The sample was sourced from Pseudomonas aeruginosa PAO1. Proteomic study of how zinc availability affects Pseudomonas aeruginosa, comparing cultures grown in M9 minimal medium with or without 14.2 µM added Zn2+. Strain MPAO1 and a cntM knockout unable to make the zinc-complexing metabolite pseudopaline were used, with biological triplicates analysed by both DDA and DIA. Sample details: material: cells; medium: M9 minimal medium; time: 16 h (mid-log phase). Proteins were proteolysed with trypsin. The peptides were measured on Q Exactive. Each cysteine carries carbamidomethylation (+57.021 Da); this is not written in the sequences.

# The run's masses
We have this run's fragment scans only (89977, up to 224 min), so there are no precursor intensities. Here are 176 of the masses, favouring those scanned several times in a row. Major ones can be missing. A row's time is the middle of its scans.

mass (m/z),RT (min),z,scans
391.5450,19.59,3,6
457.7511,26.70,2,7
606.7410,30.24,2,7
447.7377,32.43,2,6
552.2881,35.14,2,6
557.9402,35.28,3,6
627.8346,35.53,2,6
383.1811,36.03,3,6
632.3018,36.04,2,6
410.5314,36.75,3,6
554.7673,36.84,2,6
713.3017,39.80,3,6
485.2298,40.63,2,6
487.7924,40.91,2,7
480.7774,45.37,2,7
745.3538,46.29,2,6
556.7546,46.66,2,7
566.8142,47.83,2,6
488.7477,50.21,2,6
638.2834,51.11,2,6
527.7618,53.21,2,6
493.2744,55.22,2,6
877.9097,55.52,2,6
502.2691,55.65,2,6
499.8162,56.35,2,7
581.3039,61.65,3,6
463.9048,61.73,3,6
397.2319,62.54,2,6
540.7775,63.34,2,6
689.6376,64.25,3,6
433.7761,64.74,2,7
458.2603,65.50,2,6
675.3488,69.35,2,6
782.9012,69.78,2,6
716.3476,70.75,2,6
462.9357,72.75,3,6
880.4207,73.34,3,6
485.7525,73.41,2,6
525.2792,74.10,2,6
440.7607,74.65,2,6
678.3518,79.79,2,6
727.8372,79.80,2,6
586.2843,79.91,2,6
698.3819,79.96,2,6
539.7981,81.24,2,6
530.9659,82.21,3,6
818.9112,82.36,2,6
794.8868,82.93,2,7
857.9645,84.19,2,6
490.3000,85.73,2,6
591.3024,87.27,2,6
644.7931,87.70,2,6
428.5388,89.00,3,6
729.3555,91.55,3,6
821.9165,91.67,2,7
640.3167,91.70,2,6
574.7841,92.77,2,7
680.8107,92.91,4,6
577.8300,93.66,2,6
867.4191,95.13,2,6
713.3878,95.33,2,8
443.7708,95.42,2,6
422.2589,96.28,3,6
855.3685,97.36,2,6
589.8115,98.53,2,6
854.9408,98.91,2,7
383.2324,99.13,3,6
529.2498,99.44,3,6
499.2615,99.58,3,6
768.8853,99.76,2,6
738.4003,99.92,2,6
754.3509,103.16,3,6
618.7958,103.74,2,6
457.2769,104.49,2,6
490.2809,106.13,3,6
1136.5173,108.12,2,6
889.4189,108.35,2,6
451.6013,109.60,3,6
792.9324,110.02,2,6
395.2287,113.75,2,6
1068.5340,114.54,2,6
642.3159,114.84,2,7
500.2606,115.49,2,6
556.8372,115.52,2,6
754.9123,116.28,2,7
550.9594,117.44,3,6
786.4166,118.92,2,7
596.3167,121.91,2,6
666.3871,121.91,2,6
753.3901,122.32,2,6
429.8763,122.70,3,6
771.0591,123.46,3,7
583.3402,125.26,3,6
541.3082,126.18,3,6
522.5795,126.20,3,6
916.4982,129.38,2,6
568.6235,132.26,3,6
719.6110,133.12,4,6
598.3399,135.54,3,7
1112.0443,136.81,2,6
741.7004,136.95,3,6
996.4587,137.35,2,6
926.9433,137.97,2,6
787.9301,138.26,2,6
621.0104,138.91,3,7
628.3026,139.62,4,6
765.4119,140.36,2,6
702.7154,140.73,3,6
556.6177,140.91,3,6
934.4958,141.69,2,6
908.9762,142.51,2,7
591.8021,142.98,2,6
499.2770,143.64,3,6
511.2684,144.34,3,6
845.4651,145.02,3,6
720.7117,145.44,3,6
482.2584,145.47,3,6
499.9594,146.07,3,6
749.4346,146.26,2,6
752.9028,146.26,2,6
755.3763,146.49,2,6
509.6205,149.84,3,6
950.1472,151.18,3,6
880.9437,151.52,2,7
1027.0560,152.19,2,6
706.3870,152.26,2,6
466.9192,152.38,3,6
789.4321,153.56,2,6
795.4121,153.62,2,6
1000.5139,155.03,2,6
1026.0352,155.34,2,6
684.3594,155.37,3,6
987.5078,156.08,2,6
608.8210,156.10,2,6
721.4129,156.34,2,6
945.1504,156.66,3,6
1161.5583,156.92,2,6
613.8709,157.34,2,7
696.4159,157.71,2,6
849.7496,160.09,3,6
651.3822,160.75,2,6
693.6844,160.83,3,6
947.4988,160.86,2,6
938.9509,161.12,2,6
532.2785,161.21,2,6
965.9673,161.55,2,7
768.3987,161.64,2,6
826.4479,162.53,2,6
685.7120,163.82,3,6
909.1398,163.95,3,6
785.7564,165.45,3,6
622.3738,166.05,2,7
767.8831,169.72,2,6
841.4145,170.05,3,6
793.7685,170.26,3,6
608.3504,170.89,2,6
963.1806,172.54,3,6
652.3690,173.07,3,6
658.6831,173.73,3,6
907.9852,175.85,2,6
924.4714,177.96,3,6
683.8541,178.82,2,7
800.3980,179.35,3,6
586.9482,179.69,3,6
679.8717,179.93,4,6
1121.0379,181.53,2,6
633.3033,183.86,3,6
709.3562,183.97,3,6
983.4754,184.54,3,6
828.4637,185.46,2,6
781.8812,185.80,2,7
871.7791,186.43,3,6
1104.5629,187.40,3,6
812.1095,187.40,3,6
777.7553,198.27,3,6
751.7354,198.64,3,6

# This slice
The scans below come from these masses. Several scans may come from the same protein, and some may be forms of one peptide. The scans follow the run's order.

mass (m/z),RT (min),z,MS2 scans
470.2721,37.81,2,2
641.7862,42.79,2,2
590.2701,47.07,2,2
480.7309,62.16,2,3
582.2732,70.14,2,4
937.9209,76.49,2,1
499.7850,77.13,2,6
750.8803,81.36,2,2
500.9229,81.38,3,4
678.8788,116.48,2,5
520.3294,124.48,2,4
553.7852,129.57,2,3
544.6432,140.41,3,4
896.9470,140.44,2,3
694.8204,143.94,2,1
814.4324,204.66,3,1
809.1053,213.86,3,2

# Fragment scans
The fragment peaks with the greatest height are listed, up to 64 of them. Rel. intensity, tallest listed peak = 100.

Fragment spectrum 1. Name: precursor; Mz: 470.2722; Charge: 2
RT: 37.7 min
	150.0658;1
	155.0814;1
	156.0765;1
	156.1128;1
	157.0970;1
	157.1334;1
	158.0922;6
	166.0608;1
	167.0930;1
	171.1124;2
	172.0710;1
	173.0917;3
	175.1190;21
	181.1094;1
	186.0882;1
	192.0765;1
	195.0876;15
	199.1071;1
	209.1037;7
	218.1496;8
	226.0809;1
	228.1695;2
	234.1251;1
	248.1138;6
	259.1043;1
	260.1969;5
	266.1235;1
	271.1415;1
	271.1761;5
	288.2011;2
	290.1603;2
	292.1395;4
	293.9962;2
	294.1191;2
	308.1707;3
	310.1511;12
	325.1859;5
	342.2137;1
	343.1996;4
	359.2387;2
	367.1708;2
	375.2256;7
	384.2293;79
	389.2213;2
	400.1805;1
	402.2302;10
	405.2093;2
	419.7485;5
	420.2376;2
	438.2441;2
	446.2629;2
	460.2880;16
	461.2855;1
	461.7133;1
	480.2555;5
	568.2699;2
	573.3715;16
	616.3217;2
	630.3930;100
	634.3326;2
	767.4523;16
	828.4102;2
Sequence: TAHGLTAIR 99%
Ions assigned:
175.1190,y1
288.2011,y2
359.2387,y3
460.2880,y4
573.3715,y5
630.3930,y6
767.4523,y7
384.2293,y7^2
419.7485,y8^2
173.0917,b2
310.1511,b3
367.1708,b4
480.2555,b5
158.0922,y1-17
271.1761,y2-17
342.2137,y3-17
375.2256,y7-18^2
155.0814,b2-18
292.1395,b3-18
634.3326,b7-18
167.0930,HG-28 internal
171.1124,GL internal
181.1094,AH-28 internal
195.0876,HG internal
209.1037,AH internal
266.1235,AHG internal
308.1707,HGL internal
343.1996,GLTA internal

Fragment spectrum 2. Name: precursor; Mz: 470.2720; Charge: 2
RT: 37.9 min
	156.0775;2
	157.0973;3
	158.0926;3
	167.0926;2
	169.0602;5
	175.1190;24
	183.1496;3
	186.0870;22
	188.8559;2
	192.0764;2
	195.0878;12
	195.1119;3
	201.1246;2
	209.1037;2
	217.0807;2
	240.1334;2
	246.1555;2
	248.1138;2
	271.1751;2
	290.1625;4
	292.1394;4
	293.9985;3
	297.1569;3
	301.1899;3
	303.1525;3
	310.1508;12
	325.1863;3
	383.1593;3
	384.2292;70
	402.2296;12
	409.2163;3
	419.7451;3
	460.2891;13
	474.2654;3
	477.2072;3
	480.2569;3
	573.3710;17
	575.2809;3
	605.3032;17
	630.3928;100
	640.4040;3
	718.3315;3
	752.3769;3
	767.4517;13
Same precursor as scan 1 and at about the same time. The peaks in common include that scan's b5, y1, y4, y5, y6, y7, y7^2 and y8^2.
Sequence: TAHGLTAIR 99%
Ions assigned:
175.1190,y1
460.2891,y4
573.3710,y5
630.3928,y6
767.4517,y7
384.2292,y7^2
419.7451,y8^2
310.1508,b3
480.2569,b5
158.0926,y1-17
271.1751,y2-17
292.1394,b3-18
167.0926,HG-28 internal
195.0878,HG internal
209.1037,AH internal
409.2163,HGLT internal

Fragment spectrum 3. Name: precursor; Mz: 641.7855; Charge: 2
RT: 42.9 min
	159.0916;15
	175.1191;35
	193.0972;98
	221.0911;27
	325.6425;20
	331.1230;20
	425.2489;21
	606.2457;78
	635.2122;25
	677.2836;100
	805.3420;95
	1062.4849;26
Sequence: GYSGLQASGDGDR 90%
Ions assigned:
175.1191,y1
606.2457,y6
677.2836,y7
805.3420,y8
1062.4849,y11
221.0911,b2
193.0972,a2
331.1230,ASGD internal

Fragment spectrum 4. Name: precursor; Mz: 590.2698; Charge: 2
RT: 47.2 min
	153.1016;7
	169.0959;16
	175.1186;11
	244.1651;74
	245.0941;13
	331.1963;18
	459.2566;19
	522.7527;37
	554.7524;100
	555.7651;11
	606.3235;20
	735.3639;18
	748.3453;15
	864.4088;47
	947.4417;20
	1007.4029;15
Sequence: APM[+15.9949]EEFGASPK 99%
Ions assigned:
244.1651,y2
331.1963,y3
459.2566,y5
606.3235,y6
735.3639,y7
864.4088,y8
554.7524,y10^2
169.0959,b2
947.4417,y9-64
522.7527,y10-64^2
245.0941,PM[+15.9949] internal

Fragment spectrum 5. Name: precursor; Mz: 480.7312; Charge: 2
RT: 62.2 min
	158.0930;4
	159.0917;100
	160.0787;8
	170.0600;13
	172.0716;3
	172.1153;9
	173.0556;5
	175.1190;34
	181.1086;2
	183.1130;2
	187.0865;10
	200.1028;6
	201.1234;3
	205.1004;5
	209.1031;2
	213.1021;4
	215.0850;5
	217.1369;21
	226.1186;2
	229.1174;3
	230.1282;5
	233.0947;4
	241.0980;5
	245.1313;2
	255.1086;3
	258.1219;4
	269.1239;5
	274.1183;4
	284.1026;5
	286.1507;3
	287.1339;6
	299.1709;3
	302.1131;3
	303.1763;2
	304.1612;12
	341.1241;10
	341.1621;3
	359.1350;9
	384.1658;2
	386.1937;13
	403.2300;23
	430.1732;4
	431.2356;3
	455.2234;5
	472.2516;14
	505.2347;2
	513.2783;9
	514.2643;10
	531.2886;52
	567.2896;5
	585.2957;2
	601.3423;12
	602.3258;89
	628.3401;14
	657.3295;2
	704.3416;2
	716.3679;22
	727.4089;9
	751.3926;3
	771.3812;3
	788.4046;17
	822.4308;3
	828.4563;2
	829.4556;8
Sequence: GDWAQVER 99%
Ions assigned:
175.1190,y1
304.1612,y2
403.2300,y3
531.2886,y4
602.3258,y5
788.4046,y6
173.0556,b2
359.1350,b3
430.1732,b4
158.0930,y1-17
286.1507,y2-18
287.1339,y2-17
513.2783,y4-18
514.2643,y4-17
585.2957,y5-17
771.3812,y6-17
386.1937,y6-17^2
341.1241,b3-18
200.1028,AQ internal
201.1234,VE-28 internal
229.1174,VE internal
230.1282,WA-28 internal
258.1219,WA internal
274.1183,DW-28 internal
299.1709,AQV internal
302.1131,DW internal
159.0917,immonium W
Likely also present: MTVGVPAER (2+), giving b2 233.0947, y4 472.2516, y6 628.3401, y7 727.4089, y8 828.4563

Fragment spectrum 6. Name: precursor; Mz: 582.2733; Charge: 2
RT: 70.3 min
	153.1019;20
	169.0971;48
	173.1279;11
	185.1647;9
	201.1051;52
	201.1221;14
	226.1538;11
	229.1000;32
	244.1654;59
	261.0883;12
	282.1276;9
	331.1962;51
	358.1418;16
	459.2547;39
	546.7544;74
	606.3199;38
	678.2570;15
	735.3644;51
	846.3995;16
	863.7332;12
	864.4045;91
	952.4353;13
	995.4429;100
Against scan 4, the neutral mass is about 15.99 Da lighter. The peaks in common include scan 4's b2, y2, y3, y5, y6, y7 and y8. Moved by the same mass, divided by the ion's charge: that scan's y10^2 to 546.7544.
Sequence: APMEEFGASPK 99%
Ions assigned:
244.1654,y2
331.1962,y3
459.2547,y5
606.3199,y6
735.3644,y7
864.4045,y8
995.4429,y9
546.7544,y10^2
169.0971,b2
226.1538,y2-18
846.3995,y8-18
282.1276,b3-18
201.1051,PM-28 internal
229.1000,PM internal
261.0883,ME internal
358.1418,PME internal

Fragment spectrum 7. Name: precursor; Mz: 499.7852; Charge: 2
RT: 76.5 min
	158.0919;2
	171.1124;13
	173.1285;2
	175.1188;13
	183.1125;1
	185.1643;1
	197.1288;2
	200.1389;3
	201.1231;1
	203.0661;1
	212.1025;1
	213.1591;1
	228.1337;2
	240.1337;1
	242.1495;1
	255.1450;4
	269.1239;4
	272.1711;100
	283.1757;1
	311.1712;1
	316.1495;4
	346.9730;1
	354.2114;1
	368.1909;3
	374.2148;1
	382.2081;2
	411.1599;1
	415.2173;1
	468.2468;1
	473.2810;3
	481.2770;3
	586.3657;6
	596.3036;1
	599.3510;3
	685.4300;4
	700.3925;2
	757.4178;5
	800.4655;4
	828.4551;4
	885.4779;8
Sequence: IGAGTVLDPR 99%
Ions assigned:
175.1188,y1
272.1711,y2
599.3510,y5
700.3925,y6
757.4178,y7
828.4551,y8
885.4779,y9
171.1124,b2
242.1495,b3
158.0919,y1-17
255.1450,y2-17
382.2081,b5-18
481.2770,b6-18
173.1285,TV-28 internal
183.1125,TV-18 internal
185.1643,VL-28 internal
201.1231,TV internal
213.1591,VL internal

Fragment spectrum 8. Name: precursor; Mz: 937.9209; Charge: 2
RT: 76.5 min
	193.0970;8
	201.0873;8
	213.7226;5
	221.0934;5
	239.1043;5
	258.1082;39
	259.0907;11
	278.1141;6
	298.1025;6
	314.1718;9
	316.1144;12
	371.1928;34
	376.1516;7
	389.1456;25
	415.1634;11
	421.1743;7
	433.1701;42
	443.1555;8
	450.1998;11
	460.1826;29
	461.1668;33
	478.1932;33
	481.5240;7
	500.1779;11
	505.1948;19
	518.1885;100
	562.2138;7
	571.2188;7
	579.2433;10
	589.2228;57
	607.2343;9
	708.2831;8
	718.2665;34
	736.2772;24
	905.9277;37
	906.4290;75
Sequence: unknown

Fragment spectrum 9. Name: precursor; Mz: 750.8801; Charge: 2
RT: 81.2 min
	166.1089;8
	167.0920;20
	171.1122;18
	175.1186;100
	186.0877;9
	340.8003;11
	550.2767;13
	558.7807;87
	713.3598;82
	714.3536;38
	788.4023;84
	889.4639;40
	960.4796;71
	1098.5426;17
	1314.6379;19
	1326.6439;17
Against scan 5, the neutral mass is about 540.30 Da heavier. The peaks in common include scan 5's y1 and y6. Moved by the same mass: that scan's b2 to 713.3598 (b7 here).
Sequence: AVVDRGDWAQVER 90%
Ions assigned:
175.1186,y1
788.4023,y6
558.7807,y9^2
171.1122,b2
713.3598,b7
1098.5426,b10
1326.6439,b12
550.2767,y9-17^2

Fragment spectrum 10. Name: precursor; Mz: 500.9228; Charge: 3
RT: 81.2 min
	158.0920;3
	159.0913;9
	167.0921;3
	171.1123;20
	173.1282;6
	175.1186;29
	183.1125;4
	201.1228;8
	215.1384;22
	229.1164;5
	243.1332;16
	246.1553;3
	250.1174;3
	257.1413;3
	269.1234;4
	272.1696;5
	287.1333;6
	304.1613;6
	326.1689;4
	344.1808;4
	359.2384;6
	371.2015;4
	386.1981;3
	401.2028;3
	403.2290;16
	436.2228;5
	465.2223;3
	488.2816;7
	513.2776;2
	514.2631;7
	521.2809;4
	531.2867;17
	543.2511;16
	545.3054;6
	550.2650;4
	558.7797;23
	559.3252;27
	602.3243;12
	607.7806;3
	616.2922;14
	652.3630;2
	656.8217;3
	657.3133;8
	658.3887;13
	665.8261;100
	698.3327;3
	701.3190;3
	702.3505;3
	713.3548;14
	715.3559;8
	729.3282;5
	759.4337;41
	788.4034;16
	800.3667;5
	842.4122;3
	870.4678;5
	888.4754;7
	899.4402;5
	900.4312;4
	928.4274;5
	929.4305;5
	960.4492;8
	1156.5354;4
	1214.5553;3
Same neutral mass as scan 9, in a different charge state and at about the same time. The peaks in common include scan 9's b2, b7, y1, y6 and y9^2.
Sequence: AVVDRGDWAQVER 99%
Ions assigned:
175.1186,y1
304.1613,y2
403.2290,y3
531.2867,y4
602.3243,y5
788.4034,y6
960.4492,y8
558.7797,y9^2
616.2922,y10^2
665.8261,y11^2
715.3559,y12^2
171.1123,b2
713.3548,b7
899.4402,b8
158.0920,y1-17
287.1333,y2-17
386.1981,y3-17
513.2776,y4-18
514.2631,y4-17
257.1413,y4-18^2
550.2650,y9-17^2
1214.5553,y10-17
607.7806,y10-17^2
656.8217,y11-18^2
657.3133,y11-17^2
201.1228,VE-28 internal
229.1164,VE internal
371.2015,VDR internal
159.0913,immonium W

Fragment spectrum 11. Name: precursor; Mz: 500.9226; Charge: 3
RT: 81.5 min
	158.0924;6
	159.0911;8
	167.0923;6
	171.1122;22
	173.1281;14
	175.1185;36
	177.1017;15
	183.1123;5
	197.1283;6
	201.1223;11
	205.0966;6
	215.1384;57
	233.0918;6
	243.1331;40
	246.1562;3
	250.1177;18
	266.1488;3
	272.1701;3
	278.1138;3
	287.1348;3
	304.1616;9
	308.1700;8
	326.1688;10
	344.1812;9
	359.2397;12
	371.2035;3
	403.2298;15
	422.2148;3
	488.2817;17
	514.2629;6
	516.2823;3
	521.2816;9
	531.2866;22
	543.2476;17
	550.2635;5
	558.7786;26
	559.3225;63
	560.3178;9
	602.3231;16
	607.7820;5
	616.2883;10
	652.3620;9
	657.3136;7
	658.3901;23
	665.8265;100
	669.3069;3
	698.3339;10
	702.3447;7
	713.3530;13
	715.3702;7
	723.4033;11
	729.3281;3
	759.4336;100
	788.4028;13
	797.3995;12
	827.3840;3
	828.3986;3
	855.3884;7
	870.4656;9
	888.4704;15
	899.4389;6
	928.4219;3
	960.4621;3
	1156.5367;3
Same neutral mass as scan 9, at another charge and at about the same time. The peaks in common include that scan's b2, b7, y1, y6 and y9^2.
Sequence: AVVDRGDWAQVER 99%
Ions assigned:
175.1185,y1
304.1616,y2
403.2298,y3
531.2866,y4
266.1488,y4^2
602.3231,y5
788.4028,y6
960.4621,y8
558.7786,y9^2
616.2883,y10^2
665.8265,y11^2
715.3702,y12^2
171.1122,b2
713.3530,b7
899.4389,b8
158.0924,y1-17
287.1348,y2-17
514.2629,y4-17
550.2635,y9-17^2
607.7820,y10-17^2
657.3136,y11-17^2
371.2035,VDR internal
159.0911,immonium W

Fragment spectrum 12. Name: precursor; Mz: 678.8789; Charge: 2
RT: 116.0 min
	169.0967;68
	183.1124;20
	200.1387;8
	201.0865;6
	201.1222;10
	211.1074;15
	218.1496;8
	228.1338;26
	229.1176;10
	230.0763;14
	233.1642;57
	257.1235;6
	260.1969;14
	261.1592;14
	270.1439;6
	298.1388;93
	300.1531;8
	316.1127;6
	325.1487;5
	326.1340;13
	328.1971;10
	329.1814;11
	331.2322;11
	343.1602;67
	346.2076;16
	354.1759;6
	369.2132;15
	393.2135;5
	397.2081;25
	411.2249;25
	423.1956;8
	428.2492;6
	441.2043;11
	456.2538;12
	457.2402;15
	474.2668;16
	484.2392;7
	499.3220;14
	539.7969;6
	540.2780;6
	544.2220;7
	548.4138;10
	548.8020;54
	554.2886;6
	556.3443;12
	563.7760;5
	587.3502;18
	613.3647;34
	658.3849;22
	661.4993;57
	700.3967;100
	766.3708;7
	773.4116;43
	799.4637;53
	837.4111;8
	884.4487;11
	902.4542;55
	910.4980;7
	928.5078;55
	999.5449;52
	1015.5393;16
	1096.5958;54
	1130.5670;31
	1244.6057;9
Sequence: LFPAEVSGGPAALK 99%
Ions assigned:
260.1969,y2
331.2322,y3
499.3220,y5
556.3443,y6
613.3647,y7
700.3967,y8
799.4637,y9
928.5078,y10
999.5449,y11
1096.5958,y12
548.8020,y12^2
261.1592,b2
910.4980,y10-18
539.7969,y12-18^2
540.2780,b5-18
233.1642,a2
298.1388,PAE internal
300.1531,AEV internal
397.2081,PAEV internal
484.2392,PAEVS internal

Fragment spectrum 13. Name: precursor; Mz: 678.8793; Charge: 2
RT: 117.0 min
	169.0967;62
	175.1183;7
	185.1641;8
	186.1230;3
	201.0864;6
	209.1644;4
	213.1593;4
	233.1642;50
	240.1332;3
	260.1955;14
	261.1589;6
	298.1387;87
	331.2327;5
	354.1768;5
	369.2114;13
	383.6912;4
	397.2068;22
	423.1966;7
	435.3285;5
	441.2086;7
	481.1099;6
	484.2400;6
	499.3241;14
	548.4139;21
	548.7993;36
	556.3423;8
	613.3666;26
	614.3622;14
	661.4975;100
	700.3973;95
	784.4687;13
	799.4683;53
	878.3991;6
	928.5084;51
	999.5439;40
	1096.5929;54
Same precursor as scan 12. Recurring here: scan 12's y6, y7, y8, y9, y10, y11, y12 and y12^2.
Sequence: LFPAEVSGGPAALK 99%
Ions assigned:
260.1955,y2
331.2327,y3
499.3241,y5
556.3423,y6
613.3666,y7
700.3973,y8
799.4683,y9
928.5084,y10
999.5439,y11
1096.5929,y12
548.7993,y12^2
261.1589,b2
233.1642,a2
169.0967,PA internal
201.0864,AE internal
240.1332,PAA internal
298.1387,PAE internal
397.2068,PAEV internal
484.2400,PAEVS internal

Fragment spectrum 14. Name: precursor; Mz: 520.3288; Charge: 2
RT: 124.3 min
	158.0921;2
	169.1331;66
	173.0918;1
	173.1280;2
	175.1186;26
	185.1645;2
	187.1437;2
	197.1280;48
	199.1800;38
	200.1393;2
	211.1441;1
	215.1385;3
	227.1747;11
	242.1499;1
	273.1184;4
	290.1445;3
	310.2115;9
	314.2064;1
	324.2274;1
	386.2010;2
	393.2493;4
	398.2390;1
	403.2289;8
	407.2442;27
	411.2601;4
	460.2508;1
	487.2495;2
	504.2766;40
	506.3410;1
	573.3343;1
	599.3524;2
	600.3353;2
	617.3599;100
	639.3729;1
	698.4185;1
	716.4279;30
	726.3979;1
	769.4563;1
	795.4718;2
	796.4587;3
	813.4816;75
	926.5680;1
Sequence: ILPVITIDR 99%
Ions assigned:
175.1186,y1
290.1445,y2
403.2289,y3
504.2766,y4
617.3599,y5
716.4279,y6
813.4816,y7
407.2442,y7^2
926.5680,y8
227.1747,b2
324.2274,b3
158.0921,y1-17
273.1184,y2-17
386.2010,y3-17
487.2495,y4-17
599.3524,y5-18
600.3353,y5-17
698.4185,y6-18
795.4718,y7-18
796.4587,y7-17
398.2390,y7-18^2
199.1800,a2
169.1331,PV-28 internal
187.1437,IT-28 internal
197.1280,PV internal
211.1441,LP internal
215.1385,IT internal
310.2115,LPV internal
314.2064,VIT internal
411.2601,PVIT internal
639.3729,PVITID internal

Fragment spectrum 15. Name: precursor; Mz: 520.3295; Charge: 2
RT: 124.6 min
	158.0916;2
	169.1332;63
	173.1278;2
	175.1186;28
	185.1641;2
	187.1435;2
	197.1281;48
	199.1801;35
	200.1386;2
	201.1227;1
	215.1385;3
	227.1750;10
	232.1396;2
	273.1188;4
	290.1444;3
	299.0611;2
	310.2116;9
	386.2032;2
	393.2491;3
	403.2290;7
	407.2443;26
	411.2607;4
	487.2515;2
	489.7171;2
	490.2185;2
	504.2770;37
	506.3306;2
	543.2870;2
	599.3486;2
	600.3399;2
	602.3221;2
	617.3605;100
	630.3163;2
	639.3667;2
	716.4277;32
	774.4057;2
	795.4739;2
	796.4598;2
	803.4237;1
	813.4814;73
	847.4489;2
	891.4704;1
Same precursor as scan 14 and at about the same time. Recurring here: scan 14's y1, y2, y3, y4, y5, y6, y7 and y7^2.
Sequence: ILPVITIDR 99%
Ions assigned:
175.1186,y1
290.1444,y2
403.2290,y3
504.2770,y4
617.3605,y5
716.4277,y6
813.4814,y7
407.2443,y7^2
227.1750,b2
158.0916,y1-17
273.1188,y2-17
386.2032,y3-17
487.2515,y4-17
599.3486,y5-18
600.3399,y5-17
795.4739,y7-18
796.4598,y7-17
199.1801,a2
169.1332,PV-28 internal
187.1435,IT-28 internal
197.1281,PV internal
215.1385,IT internal
310.2116,LPV internal
411.2607,PVIT internal
639.3667,PVITID internal

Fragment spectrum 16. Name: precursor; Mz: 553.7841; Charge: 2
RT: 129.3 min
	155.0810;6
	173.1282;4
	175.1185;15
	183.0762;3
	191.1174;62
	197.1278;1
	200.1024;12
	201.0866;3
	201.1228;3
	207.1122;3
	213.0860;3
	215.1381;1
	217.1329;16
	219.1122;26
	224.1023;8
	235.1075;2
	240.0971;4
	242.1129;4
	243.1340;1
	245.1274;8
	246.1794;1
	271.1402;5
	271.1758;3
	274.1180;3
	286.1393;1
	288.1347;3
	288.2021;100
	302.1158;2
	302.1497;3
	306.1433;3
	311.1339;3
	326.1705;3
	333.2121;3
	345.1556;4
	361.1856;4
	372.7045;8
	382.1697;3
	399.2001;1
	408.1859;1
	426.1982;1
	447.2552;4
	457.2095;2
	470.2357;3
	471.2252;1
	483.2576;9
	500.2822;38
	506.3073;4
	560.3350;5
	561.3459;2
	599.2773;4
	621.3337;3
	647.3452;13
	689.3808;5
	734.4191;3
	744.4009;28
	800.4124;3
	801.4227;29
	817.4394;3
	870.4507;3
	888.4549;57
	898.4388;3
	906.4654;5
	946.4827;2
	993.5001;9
Sequence: AFSGPFPDIR 99%
Ions assigned:
175.1185,y1
288.2021,y2
500.2822,y4
647.3452,y5
744.4009,y6
372.7045,y6^2
801.4227,y7
888.4549,y8
219.1122,b2
306.1433,b3
271.1758,y2-17
483.2576,y4-17
870.4507,y8-18
288.1347,b3-18
345.1556,b4-18
191.1174,a2
155.0810,GP internal
207.1122,FS-28 internal
213.0860,PD internal
217.1329,PF-28 internal
224.1023,SGP-18 internal
235.1075,FS internal
242.1129,SGP internal
245.1274,PF internal
302.1497,GPF internal
326.1705,PDI internal
399.2001,GPFP internal
457.2095,PFPD internal

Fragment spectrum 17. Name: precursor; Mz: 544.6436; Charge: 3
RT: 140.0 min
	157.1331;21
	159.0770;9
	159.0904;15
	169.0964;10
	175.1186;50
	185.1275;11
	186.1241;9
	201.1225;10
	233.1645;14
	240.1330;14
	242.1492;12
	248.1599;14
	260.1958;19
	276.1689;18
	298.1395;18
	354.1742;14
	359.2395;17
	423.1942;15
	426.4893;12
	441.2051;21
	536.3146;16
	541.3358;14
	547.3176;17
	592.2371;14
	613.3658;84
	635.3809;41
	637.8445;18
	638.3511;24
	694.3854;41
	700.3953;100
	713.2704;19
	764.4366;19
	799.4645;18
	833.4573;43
Against scan 13, the neutral mass is about 275.16 Da heavier. Shared peaks include scan 13's y2, y7, y8 and y9. Moved by the same mass: that scan's b2 to 536.3146 (b4 here).
Sequence: FKLFPAEVSGGPAALK 90%
Ions assigned:
260.1958,y2
613.3658,y7
700.3953,y8
799.4645,y9
276.1689,b2
536.3146,b4
833.4573,b7
186.1241,b3-18^2
240.1330,PAA internal
298.1395,PAE internal

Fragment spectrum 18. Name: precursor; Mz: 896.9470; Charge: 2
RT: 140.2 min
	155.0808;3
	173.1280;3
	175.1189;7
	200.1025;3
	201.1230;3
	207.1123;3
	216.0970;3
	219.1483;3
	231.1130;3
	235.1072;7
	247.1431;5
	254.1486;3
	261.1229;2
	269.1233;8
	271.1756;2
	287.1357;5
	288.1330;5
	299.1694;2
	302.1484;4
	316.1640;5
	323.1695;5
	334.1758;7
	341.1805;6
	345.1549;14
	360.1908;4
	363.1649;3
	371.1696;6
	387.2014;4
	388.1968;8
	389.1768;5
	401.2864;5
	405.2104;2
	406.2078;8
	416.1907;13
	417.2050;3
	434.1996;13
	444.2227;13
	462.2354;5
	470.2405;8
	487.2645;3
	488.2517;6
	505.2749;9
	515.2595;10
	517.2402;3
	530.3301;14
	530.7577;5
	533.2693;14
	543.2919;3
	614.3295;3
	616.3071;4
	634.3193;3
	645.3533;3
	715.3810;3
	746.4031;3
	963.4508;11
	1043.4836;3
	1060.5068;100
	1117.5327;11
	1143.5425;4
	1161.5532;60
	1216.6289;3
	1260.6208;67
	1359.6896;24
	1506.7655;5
Sequence: AGASFVVTPGCTDELLR 99%
Ions assigned:
175.1189,y1
401.2864,y3
530.3301,y4
645.3533,y5
746.4031,y6
963.4508,y8
1060.5068,y9
530.7577,y9^2
1161.5532,y10
1260.6208,y11
1359.6896,y12
1506.7655,y13
200.1025,b3
287.1357,b4
434.1996,b5
533.2693,b6
271.1756,y2-17
1043.4836,y9-17
1143.5425,y10-18
269.1233,b4-18
416.1907,b5-18
515.2595,b6-18
614.3295,b7-18
715.3810,b8-18
406.2078,a5
505.2749,a6
155.0808,PG internal
173.1280,VT-28 internal
201.1230,VT internal
207.1123,SF-28 internal
216.0970,GAS internal
219.1483,FV-28 internal
235.1072,SF internal
247.1431,FV internal
316.1640,SFV-18 internal
334.1758,SFV internal
363.1649,GASF internal
405.2104,ASFV internal

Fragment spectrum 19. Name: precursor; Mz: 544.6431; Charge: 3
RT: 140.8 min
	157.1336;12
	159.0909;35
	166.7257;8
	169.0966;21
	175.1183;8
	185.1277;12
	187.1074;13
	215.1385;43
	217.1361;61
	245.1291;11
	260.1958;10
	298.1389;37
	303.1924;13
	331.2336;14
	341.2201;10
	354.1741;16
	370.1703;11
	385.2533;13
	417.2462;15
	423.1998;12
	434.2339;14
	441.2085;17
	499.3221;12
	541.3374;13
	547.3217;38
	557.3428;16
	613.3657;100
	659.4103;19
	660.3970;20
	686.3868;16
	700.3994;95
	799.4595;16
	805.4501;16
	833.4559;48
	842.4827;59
Same precursor as scan 17. Shared peaks include scan 17's b7, y2, y7, y8 and y9.
Sequence: FKLFPAEVSGGPAALK 90%
Ions assigned:
260.1958,y2
331.2336,y3
499.3221,y5
613.3657,y7
700.3994,y8
799.4595,y9
833.4559,b7
298.1389,PAE internal

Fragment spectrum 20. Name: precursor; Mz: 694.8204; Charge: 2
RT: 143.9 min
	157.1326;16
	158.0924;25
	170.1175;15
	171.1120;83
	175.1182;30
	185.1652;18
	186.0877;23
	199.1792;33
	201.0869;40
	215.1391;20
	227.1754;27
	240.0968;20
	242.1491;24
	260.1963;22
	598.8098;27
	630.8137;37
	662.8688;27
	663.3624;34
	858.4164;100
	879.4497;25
Sequence: GLAECPFEFYR 70%
Ions assigned:
175.1182,y1
858.4164,y6
171.1120,b2
242.1491,b3
158.0924,y1-17
201.0869,AE internal

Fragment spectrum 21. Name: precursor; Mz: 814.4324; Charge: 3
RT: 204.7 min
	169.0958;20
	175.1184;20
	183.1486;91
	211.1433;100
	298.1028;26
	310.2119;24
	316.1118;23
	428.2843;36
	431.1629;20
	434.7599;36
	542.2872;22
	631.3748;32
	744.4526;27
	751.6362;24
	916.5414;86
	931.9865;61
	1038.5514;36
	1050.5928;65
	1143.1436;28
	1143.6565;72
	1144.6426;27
Sequence: EADILPM[+15.9949]ADALAAGGLTALEITLR 90%
Ions assigned:
175.1184,y1
631.3748,y5
744.4526,y6
916.5414,y8
1143.6565,y11
316.1118,b3
542.2872,b5
298.1028,b3-18

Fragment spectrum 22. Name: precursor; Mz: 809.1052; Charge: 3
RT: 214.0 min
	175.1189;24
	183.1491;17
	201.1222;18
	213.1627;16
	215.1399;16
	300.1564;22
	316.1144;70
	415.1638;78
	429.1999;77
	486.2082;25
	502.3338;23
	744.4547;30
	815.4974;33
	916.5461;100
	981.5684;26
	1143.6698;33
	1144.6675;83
Compared with scan 21, this peptide measures about 15.98 Da lighter. The peaks in common include that scan's b3, y1, y6, y8 and y11.
Sequence: EADILPMADALAAGGLTALEITLR 90%
Ions assigned:
175.1189,y1
502.3338,y4
744.4547,y6
815.4974,y7
916.5461,y8
1143.6698,y11
316.1144,b3
429.1999,b4
215.1399,LT internal
300.1564,ADI internal
415.1638,PMAD internal

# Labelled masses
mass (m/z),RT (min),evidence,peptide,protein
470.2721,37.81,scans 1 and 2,TAHGLTAIR,eda
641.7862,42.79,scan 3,GYSGLQASGDGDR,amiE
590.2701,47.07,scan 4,APM[+15.9949]EEFGASPK,fliN
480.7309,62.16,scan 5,GDWAQVER,eda
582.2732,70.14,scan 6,APMEEFGASPK,fliN
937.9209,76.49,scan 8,unknown,-
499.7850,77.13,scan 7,IGAGTVLDPR,eda
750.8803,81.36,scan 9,AVVDRGDWAQVER,eda
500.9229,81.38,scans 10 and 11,AVVDRGDWAQVER,eda
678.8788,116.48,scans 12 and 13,LFPAEVSGGPAALK,eda
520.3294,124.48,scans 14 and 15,ILPVITIDR,eda
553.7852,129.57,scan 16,AFSGPFPDIR,eda
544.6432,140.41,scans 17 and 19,FKLFPAEVSGGPAALK,eda
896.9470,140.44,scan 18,AGASFVVTPGCTDELLR,eda
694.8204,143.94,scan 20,GLAECPFEFYR (uncertain),"amiE, if the peptide is right"
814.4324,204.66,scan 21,EADILPM[+15.9949]ADALAAGGLTALEITLR,eda
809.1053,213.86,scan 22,EADILPMADALAAGGLTALEITLR,eda

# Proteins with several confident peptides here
- Scans 1, 2, 5, 7, 9, 10, 11, 12, 13, 14, 15, 16, 17, 18, 19, 21 and 22: 10 peptides of 2-dehydro-3-deoxy-phosphogluconate aldolase (eda, O68283). These scans cover residues 20-61, 72-81, 89-105, 135-160 and 193-205 of its 220 residues.